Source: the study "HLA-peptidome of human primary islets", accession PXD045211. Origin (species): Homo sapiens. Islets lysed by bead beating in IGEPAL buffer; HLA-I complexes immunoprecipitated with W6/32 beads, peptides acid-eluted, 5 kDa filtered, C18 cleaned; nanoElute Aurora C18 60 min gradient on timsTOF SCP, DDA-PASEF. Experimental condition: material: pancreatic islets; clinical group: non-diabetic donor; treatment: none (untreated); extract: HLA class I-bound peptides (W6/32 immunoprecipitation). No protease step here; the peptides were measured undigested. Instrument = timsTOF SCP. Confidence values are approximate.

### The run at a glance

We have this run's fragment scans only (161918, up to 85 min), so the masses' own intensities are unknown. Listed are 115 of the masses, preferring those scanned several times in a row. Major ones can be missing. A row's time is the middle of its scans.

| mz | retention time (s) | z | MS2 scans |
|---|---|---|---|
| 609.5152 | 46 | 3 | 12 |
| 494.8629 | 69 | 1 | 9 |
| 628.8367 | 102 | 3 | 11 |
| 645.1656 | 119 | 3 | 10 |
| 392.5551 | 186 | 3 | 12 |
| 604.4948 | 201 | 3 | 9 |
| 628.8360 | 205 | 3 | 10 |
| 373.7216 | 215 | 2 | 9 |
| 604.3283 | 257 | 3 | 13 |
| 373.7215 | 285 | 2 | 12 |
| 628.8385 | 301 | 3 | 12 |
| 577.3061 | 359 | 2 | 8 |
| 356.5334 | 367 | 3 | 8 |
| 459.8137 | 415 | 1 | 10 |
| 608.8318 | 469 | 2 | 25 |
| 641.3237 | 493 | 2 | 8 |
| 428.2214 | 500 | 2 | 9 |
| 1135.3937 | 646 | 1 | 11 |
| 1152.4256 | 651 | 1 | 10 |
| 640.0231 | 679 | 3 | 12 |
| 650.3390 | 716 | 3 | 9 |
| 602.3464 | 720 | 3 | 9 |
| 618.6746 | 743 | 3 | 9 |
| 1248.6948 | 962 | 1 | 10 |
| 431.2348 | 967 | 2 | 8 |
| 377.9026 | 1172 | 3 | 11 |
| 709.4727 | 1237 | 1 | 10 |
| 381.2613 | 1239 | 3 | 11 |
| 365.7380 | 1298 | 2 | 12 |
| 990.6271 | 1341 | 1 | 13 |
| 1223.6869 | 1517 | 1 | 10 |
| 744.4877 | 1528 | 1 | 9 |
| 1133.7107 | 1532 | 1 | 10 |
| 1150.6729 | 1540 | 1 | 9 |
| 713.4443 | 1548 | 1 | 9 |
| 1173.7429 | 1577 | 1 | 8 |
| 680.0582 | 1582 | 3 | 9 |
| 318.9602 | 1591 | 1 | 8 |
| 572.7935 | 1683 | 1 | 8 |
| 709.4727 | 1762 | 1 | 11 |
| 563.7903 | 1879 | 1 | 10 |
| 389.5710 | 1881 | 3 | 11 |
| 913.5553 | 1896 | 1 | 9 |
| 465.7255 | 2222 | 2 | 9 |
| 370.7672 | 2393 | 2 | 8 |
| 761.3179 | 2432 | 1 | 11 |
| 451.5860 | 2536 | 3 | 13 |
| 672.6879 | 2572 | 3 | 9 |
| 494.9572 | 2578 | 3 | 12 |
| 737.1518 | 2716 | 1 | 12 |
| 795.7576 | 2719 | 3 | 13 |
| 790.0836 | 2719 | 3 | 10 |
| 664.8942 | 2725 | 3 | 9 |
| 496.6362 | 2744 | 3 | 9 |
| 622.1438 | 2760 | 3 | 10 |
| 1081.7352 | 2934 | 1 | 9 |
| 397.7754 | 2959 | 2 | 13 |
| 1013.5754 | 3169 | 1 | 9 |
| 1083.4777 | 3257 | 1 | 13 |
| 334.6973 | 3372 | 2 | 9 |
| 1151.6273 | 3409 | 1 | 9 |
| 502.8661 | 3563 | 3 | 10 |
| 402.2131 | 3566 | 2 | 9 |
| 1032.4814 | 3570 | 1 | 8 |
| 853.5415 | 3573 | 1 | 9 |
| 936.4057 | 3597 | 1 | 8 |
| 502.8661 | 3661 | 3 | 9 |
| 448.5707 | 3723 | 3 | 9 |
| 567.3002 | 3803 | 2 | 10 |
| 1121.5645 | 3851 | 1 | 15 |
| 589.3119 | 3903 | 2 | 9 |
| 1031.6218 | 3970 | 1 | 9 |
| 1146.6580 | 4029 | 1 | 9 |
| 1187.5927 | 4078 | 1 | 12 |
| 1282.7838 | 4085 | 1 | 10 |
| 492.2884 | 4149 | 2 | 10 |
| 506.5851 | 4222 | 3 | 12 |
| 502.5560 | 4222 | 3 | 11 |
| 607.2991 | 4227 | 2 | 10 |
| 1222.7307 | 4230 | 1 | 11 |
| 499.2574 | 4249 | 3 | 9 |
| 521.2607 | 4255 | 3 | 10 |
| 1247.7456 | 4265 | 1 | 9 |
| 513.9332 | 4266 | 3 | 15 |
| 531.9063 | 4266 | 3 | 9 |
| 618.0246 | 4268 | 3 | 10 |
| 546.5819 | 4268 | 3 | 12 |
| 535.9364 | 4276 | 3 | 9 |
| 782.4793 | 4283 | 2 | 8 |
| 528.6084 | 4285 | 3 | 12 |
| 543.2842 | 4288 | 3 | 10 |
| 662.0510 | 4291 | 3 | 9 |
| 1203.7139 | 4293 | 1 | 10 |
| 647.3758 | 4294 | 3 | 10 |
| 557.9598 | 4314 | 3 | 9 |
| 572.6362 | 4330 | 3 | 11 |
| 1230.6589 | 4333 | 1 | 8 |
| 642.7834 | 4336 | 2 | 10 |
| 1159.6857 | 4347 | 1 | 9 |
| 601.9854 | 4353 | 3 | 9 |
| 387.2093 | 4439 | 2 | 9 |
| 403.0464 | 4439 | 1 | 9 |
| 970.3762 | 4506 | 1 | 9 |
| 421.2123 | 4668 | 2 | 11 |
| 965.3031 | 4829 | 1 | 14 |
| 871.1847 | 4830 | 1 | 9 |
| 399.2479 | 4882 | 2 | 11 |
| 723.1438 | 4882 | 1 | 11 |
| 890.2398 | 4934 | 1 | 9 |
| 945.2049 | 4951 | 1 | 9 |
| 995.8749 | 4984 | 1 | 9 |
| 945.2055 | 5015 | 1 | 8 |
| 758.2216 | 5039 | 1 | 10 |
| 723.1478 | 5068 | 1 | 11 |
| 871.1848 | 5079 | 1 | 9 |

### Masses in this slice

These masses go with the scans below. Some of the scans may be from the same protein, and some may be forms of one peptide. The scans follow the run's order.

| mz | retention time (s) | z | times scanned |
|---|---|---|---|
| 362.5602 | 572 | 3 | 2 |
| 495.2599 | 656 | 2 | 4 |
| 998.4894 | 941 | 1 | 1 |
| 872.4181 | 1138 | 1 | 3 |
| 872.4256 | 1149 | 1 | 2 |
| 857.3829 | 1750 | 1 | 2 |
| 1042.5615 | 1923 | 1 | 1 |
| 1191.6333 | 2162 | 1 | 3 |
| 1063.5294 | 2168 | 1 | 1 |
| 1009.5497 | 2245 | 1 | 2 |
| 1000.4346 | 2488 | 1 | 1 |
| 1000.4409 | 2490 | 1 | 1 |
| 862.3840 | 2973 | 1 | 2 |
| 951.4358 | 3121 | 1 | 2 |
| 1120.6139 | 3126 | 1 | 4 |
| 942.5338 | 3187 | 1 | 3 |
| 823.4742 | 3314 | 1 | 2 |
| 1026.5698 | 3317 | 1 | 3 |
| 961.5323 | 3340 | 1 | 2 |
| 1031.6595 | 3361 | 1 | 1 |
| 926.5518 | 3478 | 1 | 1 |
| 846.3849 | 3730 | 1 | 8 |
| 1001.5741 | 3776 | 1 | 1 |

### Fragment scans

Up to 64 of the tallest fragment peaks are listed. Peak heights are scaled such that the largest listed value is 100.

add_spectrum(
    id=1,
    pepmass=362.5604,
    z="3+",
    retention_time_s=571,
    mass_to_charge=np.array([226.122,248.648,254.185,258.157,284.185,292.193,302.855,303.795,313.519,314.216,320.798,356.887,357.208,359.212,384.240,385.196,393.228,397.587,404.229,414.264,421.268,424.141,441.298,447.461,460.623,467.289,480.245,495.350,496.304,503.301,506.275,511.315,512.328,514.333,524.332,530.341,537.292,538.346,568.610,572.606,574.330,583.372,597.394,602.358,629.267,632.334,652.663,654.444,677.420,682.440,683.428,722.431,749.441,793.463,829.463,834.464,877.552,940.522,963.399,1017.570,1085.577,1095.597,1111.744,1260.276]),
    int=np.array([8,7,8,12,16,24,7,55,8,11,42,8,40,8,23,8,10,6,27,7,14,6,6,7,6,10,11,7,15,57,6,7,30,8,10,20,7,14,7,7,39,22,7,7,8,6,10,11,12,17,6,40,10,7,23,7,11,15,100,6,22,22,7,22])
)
Identified fragments:
ion	m/z
y(3)	404.229
y(4)	503.301
y(5)	574.330
b(3)	384.240
b(4)	512.328
b(5)	583.372
b(5)^2+	292.193
b(6)	682.440
a(6)	654.444
prec-17^3+	356.887
First choice: RLNKAVWAK
Match probability: 98%

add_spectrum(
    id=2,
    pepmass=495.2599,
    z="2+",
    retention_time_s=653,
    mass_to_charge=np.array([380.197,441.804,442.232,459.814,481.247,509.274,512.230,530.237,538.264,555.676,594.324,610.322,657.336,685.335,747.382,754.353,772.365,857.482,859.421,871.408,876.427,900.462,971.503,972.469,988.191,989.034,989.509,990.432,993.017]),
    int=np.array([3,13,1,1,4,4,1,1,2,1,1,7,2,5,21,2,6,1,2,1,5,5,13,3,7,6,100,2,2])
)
Identified fragments:
ion	m/z
y(5)	509.274
y(6)	610.322
y(7)	747.382
y(8)	876.427
b(3)	380.197
b(4)	481.247
b(5)	538.264
b(6)	685.335
b(7)	772.365
b(8)	900.462
b(7)-18	754.353
a(6)	657.336
prec	989.509
First choice: LEHTGFSKA
Match probability: 99%

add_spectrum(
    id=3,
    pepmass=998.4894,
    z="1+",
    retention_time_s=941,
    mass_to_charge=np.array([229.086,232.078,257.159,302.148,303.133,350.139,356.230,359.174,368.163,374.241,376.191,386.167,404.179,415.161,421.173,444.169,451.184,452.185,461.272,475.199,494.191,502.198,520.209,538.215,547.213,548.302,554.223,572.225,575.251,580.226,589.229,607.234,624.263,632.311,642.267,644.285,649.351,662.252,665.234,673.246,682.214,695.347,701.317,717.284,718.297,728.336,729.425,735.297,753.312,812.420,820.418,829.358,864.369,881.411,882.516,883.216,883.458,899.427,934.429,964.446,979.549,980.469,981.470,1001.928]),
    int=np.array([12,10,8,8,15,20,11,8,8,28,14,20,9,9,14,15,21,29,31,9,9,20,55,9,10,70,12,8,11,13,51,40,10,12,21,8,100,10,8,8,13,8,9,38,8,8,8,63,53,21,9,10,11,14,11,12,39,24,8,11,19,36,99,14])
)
Identified fragments:
ion	m/z
y(3)	374.241
y(4)	461.272
y(5)	548.302
y(6)	649.351
y(7)	812.420
y(8)	883.458
b(3)	350.139
b(4)	451.184
b(5)	538.215
b(7)	753.312
b(8)	881.411
y(3)-18	356.230
b(5)-18	520.209
b(6)-18	607.234
b(7)-18	735.297
b(8)-17	864.369
prec-18	980.469
prec-17	981.470
int QK	257.159
int SSQ	303.133
int TSSQ	404.179
First choice: DAYTSSQKV
Match probability: 99%

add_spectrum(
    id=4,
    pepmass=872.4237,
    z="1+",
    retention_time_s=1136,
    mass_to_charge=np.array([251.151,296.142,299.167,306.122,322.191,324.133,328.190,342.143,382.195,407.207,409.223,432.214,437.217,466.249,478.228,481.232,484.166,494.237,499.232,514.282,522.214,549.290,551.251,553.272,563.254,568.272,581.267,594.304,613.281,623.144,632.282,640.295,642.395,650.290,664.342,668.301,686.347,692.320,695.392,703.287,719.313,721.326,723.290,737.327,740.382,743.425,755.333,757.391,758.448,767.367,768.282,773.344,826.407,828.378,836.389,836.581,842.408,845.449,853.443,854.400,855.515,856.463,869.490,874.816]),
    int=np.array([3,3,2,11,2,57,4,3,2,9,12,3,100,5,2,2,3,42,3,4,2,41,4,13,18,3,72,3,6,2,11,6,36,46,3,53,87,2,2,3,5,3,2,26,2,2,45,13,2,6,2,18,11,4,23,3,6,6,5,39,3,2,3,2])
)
Identified fragments:
ion	m/z
y(6)	549.290
y(7)	686.347
y(8)	757.391
b(3)	324.133
b(4)	437.217
b(5)	494.237
b(6)	581.267
b(7)	668.301
b(8)	755.333
b(6)-18	563.254
b(7)-18	650.290
b(8)-18	737.327
a(4)	409.223
a(5)	466.249
a(6)	553.272
prec-18	854.400
int HL	251.151
int AHL	322.191
First choice: DAHLGSSSV
Match probability: 99%

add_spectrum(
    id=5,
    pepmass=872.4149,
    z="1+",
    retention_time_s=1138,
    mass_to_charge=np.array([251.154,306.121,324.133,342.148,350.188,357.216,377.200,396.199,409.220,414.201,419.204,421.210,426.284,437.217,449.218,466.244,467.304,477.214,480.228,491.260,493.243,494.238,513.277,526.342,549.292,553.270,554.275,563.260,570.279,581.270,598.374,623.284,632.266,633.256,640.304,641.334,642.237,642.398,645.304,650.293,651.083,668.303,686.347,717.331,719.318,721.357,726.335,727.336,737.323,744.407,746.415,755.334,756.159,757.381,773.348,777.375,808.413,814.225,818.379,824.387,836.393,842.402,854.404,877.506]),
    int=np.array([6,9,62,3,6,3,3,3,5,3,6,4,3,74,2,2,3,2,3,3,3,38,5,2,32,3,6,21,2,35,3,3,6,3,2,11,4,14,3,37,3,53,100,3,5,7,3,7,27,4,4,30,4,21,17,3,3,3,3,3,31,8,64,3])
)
Same precursor as scan 4 and at about the same time. The peaks in common include scan 4's b(4), b(5), b(6), b(7), b(8), y(6), y(7) and y(8).
Identified fragments:
ion	m/z
y(6)	549.292
y(7)	686.347
y(8)	757.381
b(3)	324.133
b(4)	437.217
b(5)	494.238
b(6)	581.270
b(7)	668.303
b(8)	755.334
b(4)-18	419.204
b(6)-18	563.260
b(7)-18	650.293
b(8)-18	737.323
a(4)	409.220
a(5)	466.244
a(6)	553.270
a(7)	640.304
a(8)	727.336
prec-18	854.404
int HL	251.154
First choice: DAHLGSSSV
Match probability: 99%

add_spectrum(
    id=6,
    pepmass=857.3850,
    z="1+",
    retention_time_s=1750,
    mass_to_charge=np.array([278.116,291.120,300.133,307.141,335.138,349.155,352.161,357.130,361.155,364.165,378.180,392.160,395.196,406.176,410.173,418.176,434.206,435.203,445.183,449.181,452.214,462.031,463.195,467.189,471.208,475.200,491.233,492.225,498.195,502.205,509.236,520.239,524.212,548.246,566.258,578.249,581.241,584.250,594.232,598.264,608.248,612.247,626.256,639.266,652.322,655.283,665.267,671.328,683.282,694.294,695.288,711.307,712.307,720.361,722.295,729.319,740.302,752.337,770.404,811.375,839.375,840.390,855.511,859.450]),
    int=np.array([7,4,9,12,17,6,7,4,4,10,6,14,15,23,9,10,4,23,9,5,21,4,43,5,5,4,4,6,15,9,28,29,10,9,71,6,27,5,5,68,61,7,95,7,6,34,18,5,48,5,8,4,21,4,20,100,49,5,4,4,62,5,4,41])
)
Identified fragments:
ion	m/z
y(4)	395.196
y(5)	452.214
y(6)	509.236
y(7)	566.258
y(8)	729.319
b(4)	349.155
b(5)	406.176
b(6)	463.195
b(7)	626.256
b(8)	683.282
b(9)	740.302
b(6)-18	445.183
b(7)-18	608.248
b(8)-18	665.267
b(9)-18	722.295
a(5)	378.180
a(6)	435.203
a(7)	598.264
a(8)	655.283
a(9)	712.307
prec-18	839.375
int YGG	278.116
int YGGG	335.138
prec-18 M+1	840.390
First choice: GAYGGGYGGV
Match probability: 99%

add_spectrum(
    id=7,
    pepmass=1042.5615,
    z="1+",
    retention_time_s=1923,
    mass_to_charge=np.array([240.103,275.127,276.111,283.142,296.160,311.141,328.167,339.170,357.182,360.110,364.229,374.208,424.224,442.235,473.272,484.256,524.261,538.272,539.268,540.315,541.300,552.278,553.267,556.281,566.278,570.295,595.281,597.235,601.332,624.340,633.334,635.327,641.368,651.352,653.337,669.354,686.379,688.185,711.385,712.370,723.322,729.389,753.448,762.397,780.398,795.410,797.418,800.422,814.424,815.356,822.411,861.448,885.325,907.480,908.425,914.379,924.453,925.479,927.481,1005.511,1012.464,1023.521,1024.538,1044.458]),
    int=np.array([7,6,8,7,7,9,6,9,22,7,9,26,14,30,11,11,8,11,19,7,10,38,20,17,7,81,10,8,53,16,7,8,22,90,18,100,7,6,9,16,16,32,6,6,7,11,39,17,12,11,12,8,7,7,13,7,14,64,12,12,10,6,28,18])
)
Identified fragments:
ion	m/z
y(3)	374.208
y(4)	473.272
y(5)	601.332
y(6)	729.389
y(7)	800.422
b(4)	442.235
b(5)	570.295
b(6)	669.354
b(7)	797.418
b(8)	925.479
y(6)-17	712.370
b(4)-18	424.224
b(5)-18	552.278
b(5)-17	553.267
b(6)-18	651.352
b(7)-17	780.398
b(8)-18	907.480
b(8)-17	908.425
a(6)	641.368
prec-18	1024.538
int AQQ	328.167
int QQVQ	484.256
First choice: ELAQQVQQV
Match probability: 99%

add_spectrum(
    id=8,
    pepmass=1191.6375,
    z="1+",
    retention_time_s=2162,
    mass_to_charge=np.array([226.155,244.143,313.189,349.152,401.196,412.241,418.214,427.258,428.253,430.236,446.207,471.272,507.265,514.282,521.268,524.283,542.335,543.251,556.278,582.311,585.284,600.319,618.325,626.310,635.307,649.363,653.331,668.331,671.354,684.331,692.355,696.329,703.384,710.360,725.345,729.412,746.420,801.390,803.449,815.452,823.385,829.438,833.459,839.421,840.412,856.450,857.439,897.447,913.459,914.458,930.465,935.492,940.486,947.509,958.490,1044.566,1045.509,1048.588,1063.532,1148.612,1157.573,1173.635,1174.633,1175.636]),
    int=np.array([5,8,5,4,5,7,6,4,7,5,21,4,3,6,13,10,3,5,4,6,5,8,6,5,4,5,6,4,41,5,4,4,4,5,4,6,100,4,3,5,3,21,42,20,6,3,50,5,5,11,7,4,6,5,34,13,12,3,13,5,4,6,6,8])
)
Identified fragments:
ion	m/z
y(4)	521.268
y(5)	649.363
y(6)	746.420
y(7)	833.459
y(8)	947.509
y(9)	1044.566
b(4)	446.207
b(5)	543.251
b(6)	671.354
b(7)	857.439
b(8)	958.490
b(9)	1045.509
y(6)-17	729.412
y(7)-18	815.452
y(8)-17	930.465
b(6)-18	653.331
b(7)-18	839.421
b(7)-17	840.412
b(8)-18	940.486
a(4)	418.214
a(7)	829.438
prec-18	1173.635
prec-17	1174.633
int PK	226.155
int SPK	313.189
int PKW	412.241
int PNSPK	524.283
int PKWTS	600.319
int PNSPKW	710.360
prec-17 M+1	1175.636
First choice: FPNSPKWTSK
Match probability: 99%

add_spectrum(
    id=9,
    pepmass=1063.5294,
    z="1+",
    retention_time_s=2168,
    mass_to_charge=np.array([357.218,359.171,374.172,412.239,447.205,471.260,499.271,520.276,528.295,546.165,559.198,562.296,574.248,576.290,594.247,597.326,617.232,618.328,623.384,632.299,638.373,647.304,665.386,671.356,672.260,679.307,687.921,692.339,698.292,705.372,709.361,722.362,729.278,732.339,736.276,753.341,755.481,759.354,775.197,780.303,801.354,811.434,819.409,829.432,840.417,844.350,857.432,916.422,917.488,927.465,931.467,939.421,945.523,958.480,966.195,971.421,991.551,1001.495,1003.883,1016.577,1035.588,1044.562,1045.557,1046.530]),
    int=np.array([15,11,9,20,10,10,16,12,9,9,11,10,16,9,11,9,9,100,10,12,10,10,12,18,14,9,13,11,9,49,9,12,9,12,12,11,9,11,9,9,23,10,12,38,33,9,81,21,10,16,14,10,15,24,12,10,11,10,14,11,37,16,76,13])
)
Against scan 8, the neutral mass is about 128.11 Da lighter. The peaks in common include that scan's b(6), b(7) and b(8). Moved by the same mass: that scan's y(8) to 819.409 (y(7) here).
Identified fragments:
ion	m/z
y(5)	618.328
y(6)	705.372
y(7)	819.409
b(3)	359.171
b(6)	671.356
b(7)	857.432
b(8)	958.480
b(7)-17	840.417
a(7)	829.432
int PKW	412.239
int SPKW	499.271
First choice: FPNSPKWTS
Match probability: 99%

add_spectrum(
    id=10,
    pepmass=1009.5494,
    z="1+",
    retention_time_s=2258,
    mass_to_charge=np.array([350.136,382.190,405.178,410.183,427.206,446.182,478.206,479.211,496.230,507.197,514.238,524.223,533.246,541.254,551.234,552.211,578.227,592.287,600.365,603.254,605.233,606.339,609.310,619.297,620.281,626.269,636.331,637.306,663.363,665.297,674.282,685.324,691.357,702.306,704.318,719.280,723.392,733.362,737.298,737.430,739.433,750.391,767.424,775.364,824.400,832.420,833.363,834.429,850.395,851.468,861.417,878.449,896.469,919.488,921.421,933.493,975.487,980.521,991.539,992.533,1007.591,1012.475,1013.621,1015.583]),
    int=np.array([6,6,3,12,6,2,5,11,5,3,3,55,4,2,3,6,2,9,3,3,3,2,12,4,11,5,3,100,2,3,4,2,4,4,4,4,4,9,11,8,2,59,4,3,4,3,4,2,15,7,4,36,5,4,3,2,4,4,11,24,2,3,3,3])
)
Identified fragments:
ion	m/z
y(5)	600.365
y(6)	737.430
y(7)	851.468
b(4)	410.183
b(5)	524.223
b(6)	637.306
b(7)	750.391
b(8)	878.449
b(5)-17	507.197
b(6)-18	619.297
b(6)-17	620.281
b(7)-17	733.362
b(8)-17	861.417
a(4)	382.190
a(5)	496.230
a(6)	609.310
prec-18	991.539
First choice: SANHNILQI
Match probability: 99%

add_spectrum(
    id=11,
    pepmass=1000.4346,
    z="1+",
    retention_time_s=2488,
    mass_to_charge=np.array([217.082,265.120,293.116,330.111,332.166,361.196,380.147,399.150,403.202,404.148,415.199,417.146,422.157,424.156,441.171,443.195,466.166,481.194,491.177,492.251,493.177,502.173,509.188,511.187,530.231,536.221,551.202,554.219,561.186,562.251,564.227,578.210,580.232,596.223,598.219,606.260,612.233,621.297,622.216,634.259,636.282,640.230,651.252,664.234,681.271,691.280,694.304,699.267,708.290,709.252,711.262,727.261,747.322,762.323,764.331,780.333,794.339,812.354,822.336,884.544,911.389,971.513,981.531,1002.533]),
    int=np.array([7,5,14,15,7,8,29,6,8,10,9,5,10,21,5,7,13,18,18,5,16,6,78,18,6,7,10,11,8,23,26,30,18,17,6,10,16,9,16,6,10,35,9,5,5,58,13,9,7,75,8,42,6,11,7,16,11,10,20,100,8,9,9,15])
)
Identified fragments:
ion	m/z
y(5)	492.251
y(6)	621.297
b(2)	217.082
b(3)	380.147
b(4)	509.188
b(5)	640.230
b(6)	727.261
b(8)	911.389
b(4)-18	491.177
b(5)-18	622.216
b(6)-18	709.252
b(7)-18	822.336
a(4)	481.194
a(5)	612.233
a(6)	699.267
int MSI	332.166
int MSIA	403.202
int EYE-18	404.148
int EYE	422.157
int YEM	424.156
int YEMS	511.187
First choice: SEYEMSIAA
Match probability: 99%

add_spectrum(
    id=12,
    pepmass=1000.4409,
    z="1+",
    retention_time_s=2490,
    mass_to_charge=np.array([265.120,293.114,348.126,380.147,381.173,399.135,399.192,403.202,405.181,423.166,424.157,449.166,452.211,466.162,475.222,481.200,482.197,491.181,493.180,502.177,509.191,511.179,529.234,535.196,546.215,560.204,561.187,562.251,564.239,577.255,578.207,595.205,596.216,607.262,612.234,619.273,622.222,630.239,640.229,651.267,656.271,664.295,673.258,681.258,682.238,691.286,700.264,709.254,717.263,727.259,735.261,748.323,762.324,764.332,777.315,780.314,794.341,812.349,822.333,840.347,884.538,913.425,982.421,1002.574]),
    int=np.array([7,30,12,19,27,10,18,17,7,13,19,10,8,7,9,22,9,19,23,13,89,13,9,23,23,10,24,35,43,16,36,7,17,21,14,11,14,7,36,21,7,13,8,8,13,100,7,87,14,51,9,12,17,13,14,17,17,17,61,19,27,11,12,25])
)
The same precursor as scan 11 and at about the same time. Recurring here: scan 11's b(3), b(4), b(5) and b(6).
Identified fragments:
ion	m/z
b(3)	380.147
b(4)	509.191
b(5)	640.229
b(6)	727.259
b(7)	840.347
b(4)-18	491.181
b(5)-18	622.222
b(6)-18	709.254
b(7)-18	822.333
a(4)	481.200
a(5)	612.234
a(7)	812.349
prec-18	982.421
int EMS	348.126
int MSIA	403.202
int YEM	424.157
a(4) M+1	482.197
First choice: SEYEMSIAA
Match probability: 99%

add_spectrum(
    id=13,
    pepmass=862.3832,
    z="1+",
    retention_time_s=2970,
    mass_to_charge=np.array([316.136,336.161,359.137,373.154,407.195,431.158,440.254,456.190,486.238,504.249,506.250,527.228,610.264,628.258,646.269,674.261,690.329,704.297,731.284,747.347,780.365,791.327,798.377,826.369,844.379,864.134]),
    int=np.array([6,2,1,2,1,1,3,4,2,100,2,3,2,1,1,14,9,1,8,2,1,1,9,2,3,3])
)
Identified fragments:
ion	m/z
y(3)	336.161
y(4)	407.195
y(5)	504.249
y(6)	690.329
y(7)	747.347
b(3)	359.137
b(4)	456.190
b(5)	527.228
b(6)	674.261
b(7)	731.284
y(5)-64	440.254
b(6)-64	610.264
a(6)	646.269
prec-64	798.377
prec-18	844.379
int PAM(ox)	316.136
int PAM(ox)G	373.154
First choice: DGWPAM(ox)GI
Match probability: 99%

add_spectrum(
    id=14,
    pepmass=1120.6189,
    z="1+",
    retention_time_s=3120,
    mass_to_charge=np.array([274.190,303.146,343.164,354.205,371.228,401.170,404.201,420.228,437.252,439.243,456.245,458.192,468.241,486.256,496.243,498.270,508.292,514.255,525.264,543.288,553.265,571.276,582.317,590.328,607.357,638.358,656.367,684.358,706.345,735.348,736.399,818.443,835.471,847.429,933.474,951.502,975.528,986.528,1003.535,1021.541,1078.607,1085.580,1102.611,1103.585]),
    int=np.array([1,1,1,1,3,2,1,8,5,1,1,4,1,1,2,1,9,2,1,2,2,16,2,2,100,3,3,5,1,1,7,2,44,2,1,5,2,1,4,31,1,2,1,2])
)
Identified fragments:
ion	m/z
y(2)	274.190
y(3)	437.252
y(5)	607.357
y(7)	835.471
b(5)	514.255
b(6)	571.276
b(7)	684.358
b(8)	847.429
b(9)	1003.535
y(5)-17	590.328
y(7)-17	818.443
y(8)-17	933.474
b(5)-18	496.243
b(6)-18	553.265
a(5)	486.256
a(6)	543.288
a(7)	656.367
a(9)	975.528
prec-18	1102.611
prec-17	1103.585
int DIDG	401.170
First choice: GLDIDGIYRV
Match probability: 99%

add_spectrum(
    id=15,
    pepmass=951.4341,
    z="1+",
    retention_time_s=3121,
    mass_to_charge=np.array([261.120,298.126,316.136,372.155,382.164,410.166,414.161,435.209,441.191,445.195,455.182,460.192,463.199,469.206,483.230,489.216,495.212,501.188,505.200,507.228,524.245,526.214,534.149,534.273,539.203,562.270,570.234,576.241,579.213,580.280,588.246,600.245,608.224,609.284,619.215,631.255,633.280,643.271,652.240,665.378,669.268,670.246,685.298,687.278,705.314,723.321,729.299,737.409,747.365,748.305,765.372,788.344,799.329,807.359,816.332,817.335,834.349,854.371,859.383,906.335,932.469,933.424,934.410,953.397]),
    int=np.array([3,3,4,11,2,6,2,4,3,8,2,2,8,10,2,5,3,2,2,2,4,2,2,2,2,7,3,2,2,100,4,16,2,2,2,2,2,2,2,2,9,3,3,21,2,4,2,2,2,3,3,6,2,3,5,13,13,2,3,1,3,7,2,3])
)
Identified fragments:
ion	m/z
y(4)	483.230
y(5)	580.280
y(7)	765.372
b(4)	372.155
b(5)	469.206
b(6)	600.245
b(7)	687.278
b(8)	834.349
y(5)-18	562.270
y(7)-18	747.365
b(7)-18	669.268
b(7)-17	670.246
b(8)-18	816.332
b(8)-17	817.335
prec-18	933.424
prec-17	934.410
int PMS-18	298.126
int PMS	316.136
int PMSF	463.199
First choice: DAGQPMSFV
Match probability: 99%

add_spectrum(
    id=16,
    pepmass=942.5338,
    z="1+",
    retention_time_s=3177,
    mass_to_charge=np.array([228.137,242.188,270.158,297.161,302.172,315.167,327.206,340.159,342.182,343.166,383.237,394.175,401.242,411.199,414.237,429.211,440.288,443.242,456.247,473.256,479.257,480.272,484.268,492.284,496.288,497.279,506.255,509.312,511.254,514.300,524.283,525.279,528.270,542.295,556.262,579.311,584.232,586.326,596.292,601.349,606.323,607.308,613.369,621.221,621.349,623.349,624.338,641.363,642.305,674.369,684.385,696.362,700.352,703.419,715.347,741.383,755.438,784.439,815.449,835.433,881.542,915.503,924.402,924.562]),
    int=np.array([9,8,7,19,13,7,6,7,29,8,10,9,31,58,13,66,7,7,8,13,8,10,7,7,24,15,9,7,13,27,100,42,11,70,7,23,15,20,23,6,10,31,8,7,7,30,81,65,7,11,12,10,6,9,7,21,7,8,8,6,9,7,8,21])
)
Identified fragments:
ion	m/z
y(3)	302.172
y(4)	401.242
y(6)	601.349
b(2)	228.137
b(3)	342.182
b(4)	429.211
b(5)	542.295
b(6)	641.363
b(4)-18	411.199
b(5)-18	524.283
b(6)-18	623.349
b(6)-17	624.338
a(5)	514.300
a(6)	613.369
int LNS-18	297.161
int LNS	315.167
int NSIV	414.237
b(5)-18 M+1	525.279
First choice: NLNSIVPSV
Match probability: 99%

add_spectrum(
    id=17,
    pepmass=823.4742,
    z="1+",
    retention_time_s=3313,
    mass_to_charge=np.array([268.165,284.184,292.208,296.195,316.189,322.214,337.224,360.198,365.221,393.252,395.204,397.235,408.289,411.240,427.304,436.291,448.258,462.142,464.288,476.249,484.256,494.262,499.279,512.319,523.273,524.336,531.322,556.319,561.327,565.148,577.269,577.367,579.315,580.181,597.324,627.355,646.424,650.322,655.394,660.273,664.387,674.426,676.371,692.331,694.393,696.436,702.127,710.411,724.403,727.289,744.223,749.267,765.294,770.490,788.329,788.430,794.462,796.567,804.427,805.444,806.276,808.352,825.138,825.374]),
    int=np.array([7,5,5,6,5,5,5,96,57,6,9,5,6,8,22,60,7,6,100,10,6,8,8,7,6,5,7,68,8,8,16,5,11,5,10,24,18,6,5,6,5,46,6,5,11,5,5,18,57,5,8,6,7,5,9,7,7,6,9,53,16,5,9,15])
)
Identified fragments:
ion	m/z
y(3)	360.198
y(5)	556.319
y(6)	627.355
y(7)	724.403
b(3)	268.165
b(4)	365.221
b(5)	464.288
b(6)	561.327
b(7)	674.426
a(4)	337.224
a(5)	436.291
a(7)	646.424
prec-18	805.444
First choice: VPAPVPLM
Match probability: 99%

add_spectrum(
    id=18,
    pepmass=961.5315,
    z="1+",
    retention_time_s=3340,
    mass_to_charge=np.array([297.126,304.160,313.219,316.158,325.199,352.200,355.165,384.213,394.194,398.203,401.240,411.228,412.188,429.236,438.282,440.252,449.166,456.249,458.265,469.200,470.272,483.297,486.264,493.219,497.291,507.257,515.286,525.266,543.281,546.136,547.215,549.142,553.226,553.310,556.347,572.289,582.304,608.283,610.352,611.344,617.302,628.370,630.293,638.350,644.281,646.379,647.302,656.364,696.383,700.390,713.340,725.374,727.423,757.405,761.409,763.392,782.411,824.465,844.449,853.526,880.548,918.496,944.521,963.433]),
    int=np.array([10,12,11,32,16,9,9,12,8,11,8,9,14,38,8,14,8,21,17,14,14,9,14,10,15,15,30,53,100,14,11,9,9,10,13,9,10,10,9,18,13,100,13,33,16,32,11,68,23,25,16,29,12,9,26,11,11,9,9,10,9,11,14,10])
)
Identified fragments:
ion	m/z
y(7)	646.379
y(8)	761.409
b(3)	316.158
b(4)	429.236
b(5)	486.264
b(6)	543.281
b(7)	656.364
b(9)	844.449
y(4)-18	401.240
y(5)-18	458.265
y(6)-18	515.286
y(7)-18	628.370
b(6)-18	525.266
b(7)-18	638.350
b(8)-18	725.374
First choice: SLDLGGISTV
Match probability: 98%

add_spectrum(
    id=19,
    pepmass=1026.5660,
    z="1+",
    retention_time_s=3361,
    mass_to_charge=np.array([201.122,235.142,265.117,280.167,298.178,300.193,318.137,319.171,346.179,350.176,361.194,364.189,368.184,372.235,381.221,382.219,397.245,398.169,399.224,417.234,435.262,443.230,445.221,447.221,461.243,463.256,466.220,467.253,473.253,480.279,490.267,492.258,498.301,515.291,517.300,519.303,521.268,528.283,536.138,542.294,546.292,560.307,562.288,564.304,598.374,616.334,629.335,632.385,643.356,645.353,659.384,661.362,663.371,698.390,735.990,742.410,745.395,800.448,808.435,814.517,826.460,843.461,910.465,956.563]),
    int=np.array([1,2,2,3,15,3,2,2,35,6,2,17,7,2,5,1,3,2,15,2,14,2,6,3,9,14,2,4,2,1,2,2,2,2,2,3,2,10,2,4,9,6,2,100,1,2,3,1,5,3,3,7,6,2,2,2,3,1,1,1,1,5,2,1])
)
Identified fragments:
ion	m/z
y(3)	368.184
y(4)	467.253
y(5)	564.304
y(6)	663.371
b(2)	201.122
b(3)	364.189
b(4)	463.256
b(5)	560.307
b(6)	659.384
y(3)-18	350.176
y(5)-18	546.292
y(6)-18	645.353
y(7)-18	808.435
b(5)-18	542.294
b(7)-18	742.410
b(8)-18	843.461
a(4)	435.262
int TY	265.117
int PVT-18	280.167
int PVT	298.178
int VPVT	397.245
int PVTT	399.224
int TYVP	461.243
First choice: VTYVPVTTF
Match probability: 99%

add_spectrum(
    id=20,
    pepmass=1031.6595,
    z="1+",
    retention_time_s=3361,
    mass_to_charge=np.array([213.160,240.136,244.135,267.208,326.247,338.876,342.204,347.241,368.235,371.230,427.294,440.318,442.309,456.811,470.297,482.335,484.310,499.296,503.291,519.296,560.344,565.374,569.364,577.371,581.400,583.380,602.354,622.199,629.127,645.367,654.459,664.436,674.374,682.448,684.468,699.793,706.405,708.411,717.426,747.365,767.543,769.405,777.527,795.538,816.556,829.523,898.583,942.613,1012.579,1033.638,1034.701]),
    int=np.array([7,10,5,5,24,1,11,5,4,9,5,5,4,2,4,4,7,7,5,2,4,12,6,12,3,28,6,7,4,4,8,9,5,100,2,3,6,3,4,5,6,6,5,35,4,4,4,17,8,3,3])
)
Identified fragments:
ion	m/z
y(5)	577.371
y(6)	706.405
b(2)	213.160
b(3)	326.247
b(5)	583.380
b(6)	682.448
b(7)	795.538
b(8)	942.613
y(5)-17	560.344
b(5)-18	565.374
b(6)-18	664.436
b(7)-18	777.527
a(6)	654.459
a(7)	767.543
int LEK	371.230
int LEKV	470.297
int LLEK	484.310
First choice: VLLEKVIFA
Match probability: 99%

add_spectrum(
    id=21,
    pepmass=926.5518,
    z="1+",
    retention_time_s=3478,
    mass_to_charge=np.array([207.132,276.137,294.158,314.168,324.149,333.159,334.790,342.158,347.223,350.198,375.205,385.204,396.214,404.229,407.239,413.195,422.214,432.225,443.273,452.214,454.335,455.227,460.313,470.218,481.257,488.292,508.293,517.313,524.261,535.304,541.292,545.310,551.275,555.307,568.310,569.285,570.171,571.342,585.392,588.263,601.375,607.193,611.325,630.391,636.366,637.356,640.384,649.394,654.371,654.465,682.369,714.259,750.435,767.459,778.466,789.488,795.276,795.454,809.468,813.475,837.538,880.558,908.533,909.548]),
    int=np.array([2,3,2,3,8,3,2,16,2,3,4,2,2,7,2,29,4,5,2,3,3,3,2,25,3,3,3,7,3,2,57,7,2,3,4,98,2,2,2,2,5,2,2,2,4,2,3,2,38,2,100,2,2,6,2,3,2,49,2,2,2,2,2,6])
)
Identified fragments:
ion	m/z
y(8)	789.488
b(3)	342.158
b(4)	413.195
b(5)	470.218
b(6)	569.285
b(7)	682.369
b(8)	795.454
b(6)-18	551.275
a(4)	385.204
a(6)	541.292
a(7)	654.371
a(8)	767.459
prec-18	908.533
int GFA	276.137
int GFAG	333.159
int FAGV	375.205
First choice: HGFAGVILI
Match probability: 99%

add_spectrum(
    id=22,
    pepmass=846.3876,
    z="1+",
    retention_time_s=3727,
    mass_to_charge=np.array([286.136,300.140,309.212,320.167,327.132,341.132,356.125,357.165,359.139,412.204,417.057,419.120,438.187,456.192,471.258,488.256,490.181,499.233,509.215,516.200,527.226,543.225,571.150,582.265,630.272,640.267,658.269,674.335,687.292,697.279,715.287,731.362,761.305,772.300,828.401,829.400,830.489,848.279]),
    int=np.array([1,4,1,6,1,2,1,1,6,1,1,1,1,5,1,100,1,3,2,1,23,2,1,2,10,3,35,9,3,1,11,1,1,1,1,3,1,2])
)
Compared with scan 13, the neutral mass is about 16.00 Da lighter. Recurring here: scan 13's b(3), b(4) and b(5). Moved by the same mass: that scan's b(6) to 658.269, b(7) to 715.287, y(3) to 320.167, y(5) to 488.256, y(6) to 674.335.
Identified fragments:
ion	m/z
y(3)	320.167
y(5)	488.256
y(6)	674.335
y(7)	731.362
b(3)	359.139
b(4)	456.192
b(5)	527.226
b(6)	658.269
b(7)	715.287
b(4)-18	438.187
b(5)-18	509.215
b(6)-18	640.267
b(7)-18	697.279
a(5)	499.233
a(6)	630.272
a(7)	687.292
int PAM	300.140
int PAMG	357.165
int GWPA	412.204
First choice: DGWPAMGI
Match probability: 99%

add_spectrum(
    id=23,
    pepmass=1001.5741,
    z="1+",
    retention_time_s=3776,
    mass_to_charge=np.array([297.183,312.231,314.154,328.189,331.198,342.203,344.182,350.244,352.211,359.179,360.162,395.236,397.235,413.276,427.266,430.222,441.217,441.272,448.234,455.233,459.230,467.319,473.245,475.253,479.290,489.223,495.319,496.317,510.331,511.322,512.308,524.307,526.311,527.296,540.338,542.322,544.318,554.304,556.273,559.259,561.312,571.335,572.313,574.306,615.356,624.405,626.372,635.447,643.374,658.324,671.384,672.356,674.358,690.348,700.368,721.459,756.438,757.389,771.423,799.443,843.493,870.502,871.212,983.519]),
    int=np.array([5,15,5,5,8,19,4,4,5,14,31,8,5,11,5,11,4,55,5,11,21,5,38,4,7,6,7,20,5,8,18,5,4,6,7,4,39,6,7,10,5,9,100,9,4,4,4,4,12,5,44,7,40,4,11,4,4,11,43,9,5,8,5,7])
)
Identified fragments:
ion	m/z
y(3)	331.198
y(5)	561.312
y(6)	690.348
b(3)	312.231
b(4)	441.272
b(5)	572.313
b(6)	671.384
b(7)	799.443
y(6)-18	672.356
y(7)-18	771.423
b(5)-18	554.304
a(4)	413.276
a(5)	544.318
int LVE	342.203
int MVQ	359.179
int VEM	360.162
int VEMV	459.230
int LVEM	473.245
First choice: VLVEMVQAL
Match probability: 99%

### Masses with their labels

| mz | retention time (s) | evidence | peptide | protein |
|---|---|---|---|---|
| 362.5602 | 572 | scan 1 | RLNKAVWAK | RPL31 |
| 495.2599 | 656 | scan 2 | LEHTGFSKA | IREB2 |
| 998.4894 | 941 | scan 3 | DAYTSSQKV | TOR1AIP2 |
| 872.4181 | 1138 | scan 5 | DAHLGSSSV | TOR1AIP2 |
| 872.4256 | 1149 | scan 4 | DAHLGSSSV | TOR1AIP2 |
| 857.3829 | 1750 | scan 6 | GAYGGGYGGV | KRT19 (or a close relative) |
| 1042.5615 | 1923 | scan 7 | ELAQQVQQV | DDX5 (or a close relative) |
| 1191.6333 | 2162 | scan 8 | FPNSPKWTSK | MMP7 |
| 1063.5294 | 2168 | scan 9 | FPNSPKWTS | MMP7 |
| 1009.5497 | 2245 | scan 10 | SANHNILQI | DDX5 (or a close relative) |
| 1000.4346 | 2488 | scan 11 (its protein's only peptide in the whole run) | SEYEMSIAA | ATAD1 (rests on one peptide) |
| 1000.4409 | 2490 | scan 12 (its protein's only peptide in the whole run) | SEYEMSIAA | ATAD1 (rests on one peptide) |
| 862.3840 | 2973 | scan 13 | DGWPAM(ox)GI | DDX5 |
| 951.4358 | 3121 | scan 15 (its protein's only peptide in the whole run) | DAGQPMSFV | NAP1L1 (rests on one peptide) |
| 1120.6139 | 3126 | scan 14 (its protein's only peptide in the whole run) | GLDIDGIYRV | ARHGAP12 (rests on one peptide) |
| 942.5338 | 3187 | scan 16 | NLNSIVPSV | IREB2 |
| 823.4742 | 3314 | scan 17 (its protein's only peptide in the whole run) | VPAPVPLM | SRRM2 (rests on one peptide) |
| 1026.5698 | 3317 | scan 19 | VTYVPVTTF | RPL31 |
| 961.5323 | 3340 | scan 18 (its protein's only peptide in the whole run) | SLDLGGISTV | CYP2R1 (rests on one peptide) |
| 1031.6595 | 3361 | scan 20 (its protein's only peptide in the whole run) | VLLEKVIFA | WLS (rests on one peptide) |
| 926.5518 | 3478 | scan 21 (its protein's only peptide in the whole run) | HGFAGVILI | CAPZB (rests on one peptide) |
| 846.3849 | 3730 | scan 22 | DGWPAMGI | DDX5 |
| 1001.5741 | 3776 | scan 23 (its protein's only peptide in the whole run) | VLVEMVQAL | SPTLC1 (rests on one peptide) |

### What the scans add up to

- Scans 1 and 19: 2 peptides of Large ribosomal subunit protein eL31 (RPL31, P62899). These scans cover residues 67-75 and 106-114 of its 125 residues.
- Scans 2 and 16: 2 peptides of Iron-responsive element-binding protein 2 (IREB2, P48200). These scans cover residues 395-403 and 437-445 of its 963 residues.
- Scans 3, 4 and 5: 2 peptides of Torsin-1A-interacting protein 2 (TOR1AIP2, Q8NFQ8). These scans cover residues 129-137 and 317-325 of its 470 residues.
- Scans 7, 10, 13 and 22: 3 peptides of Probable ATP-dependent RNA helicase DDX5 (DDX5, P17844). These scans cover residues 178-186, 308-316 and 364-371 of its 614 residues. 2 of the peptides could also come from a close relative.
- Scans 8 and 9: 2 peptides of Matrilysin (MMP7, P09237). These scans cover residues 98-107 of its 267 residues.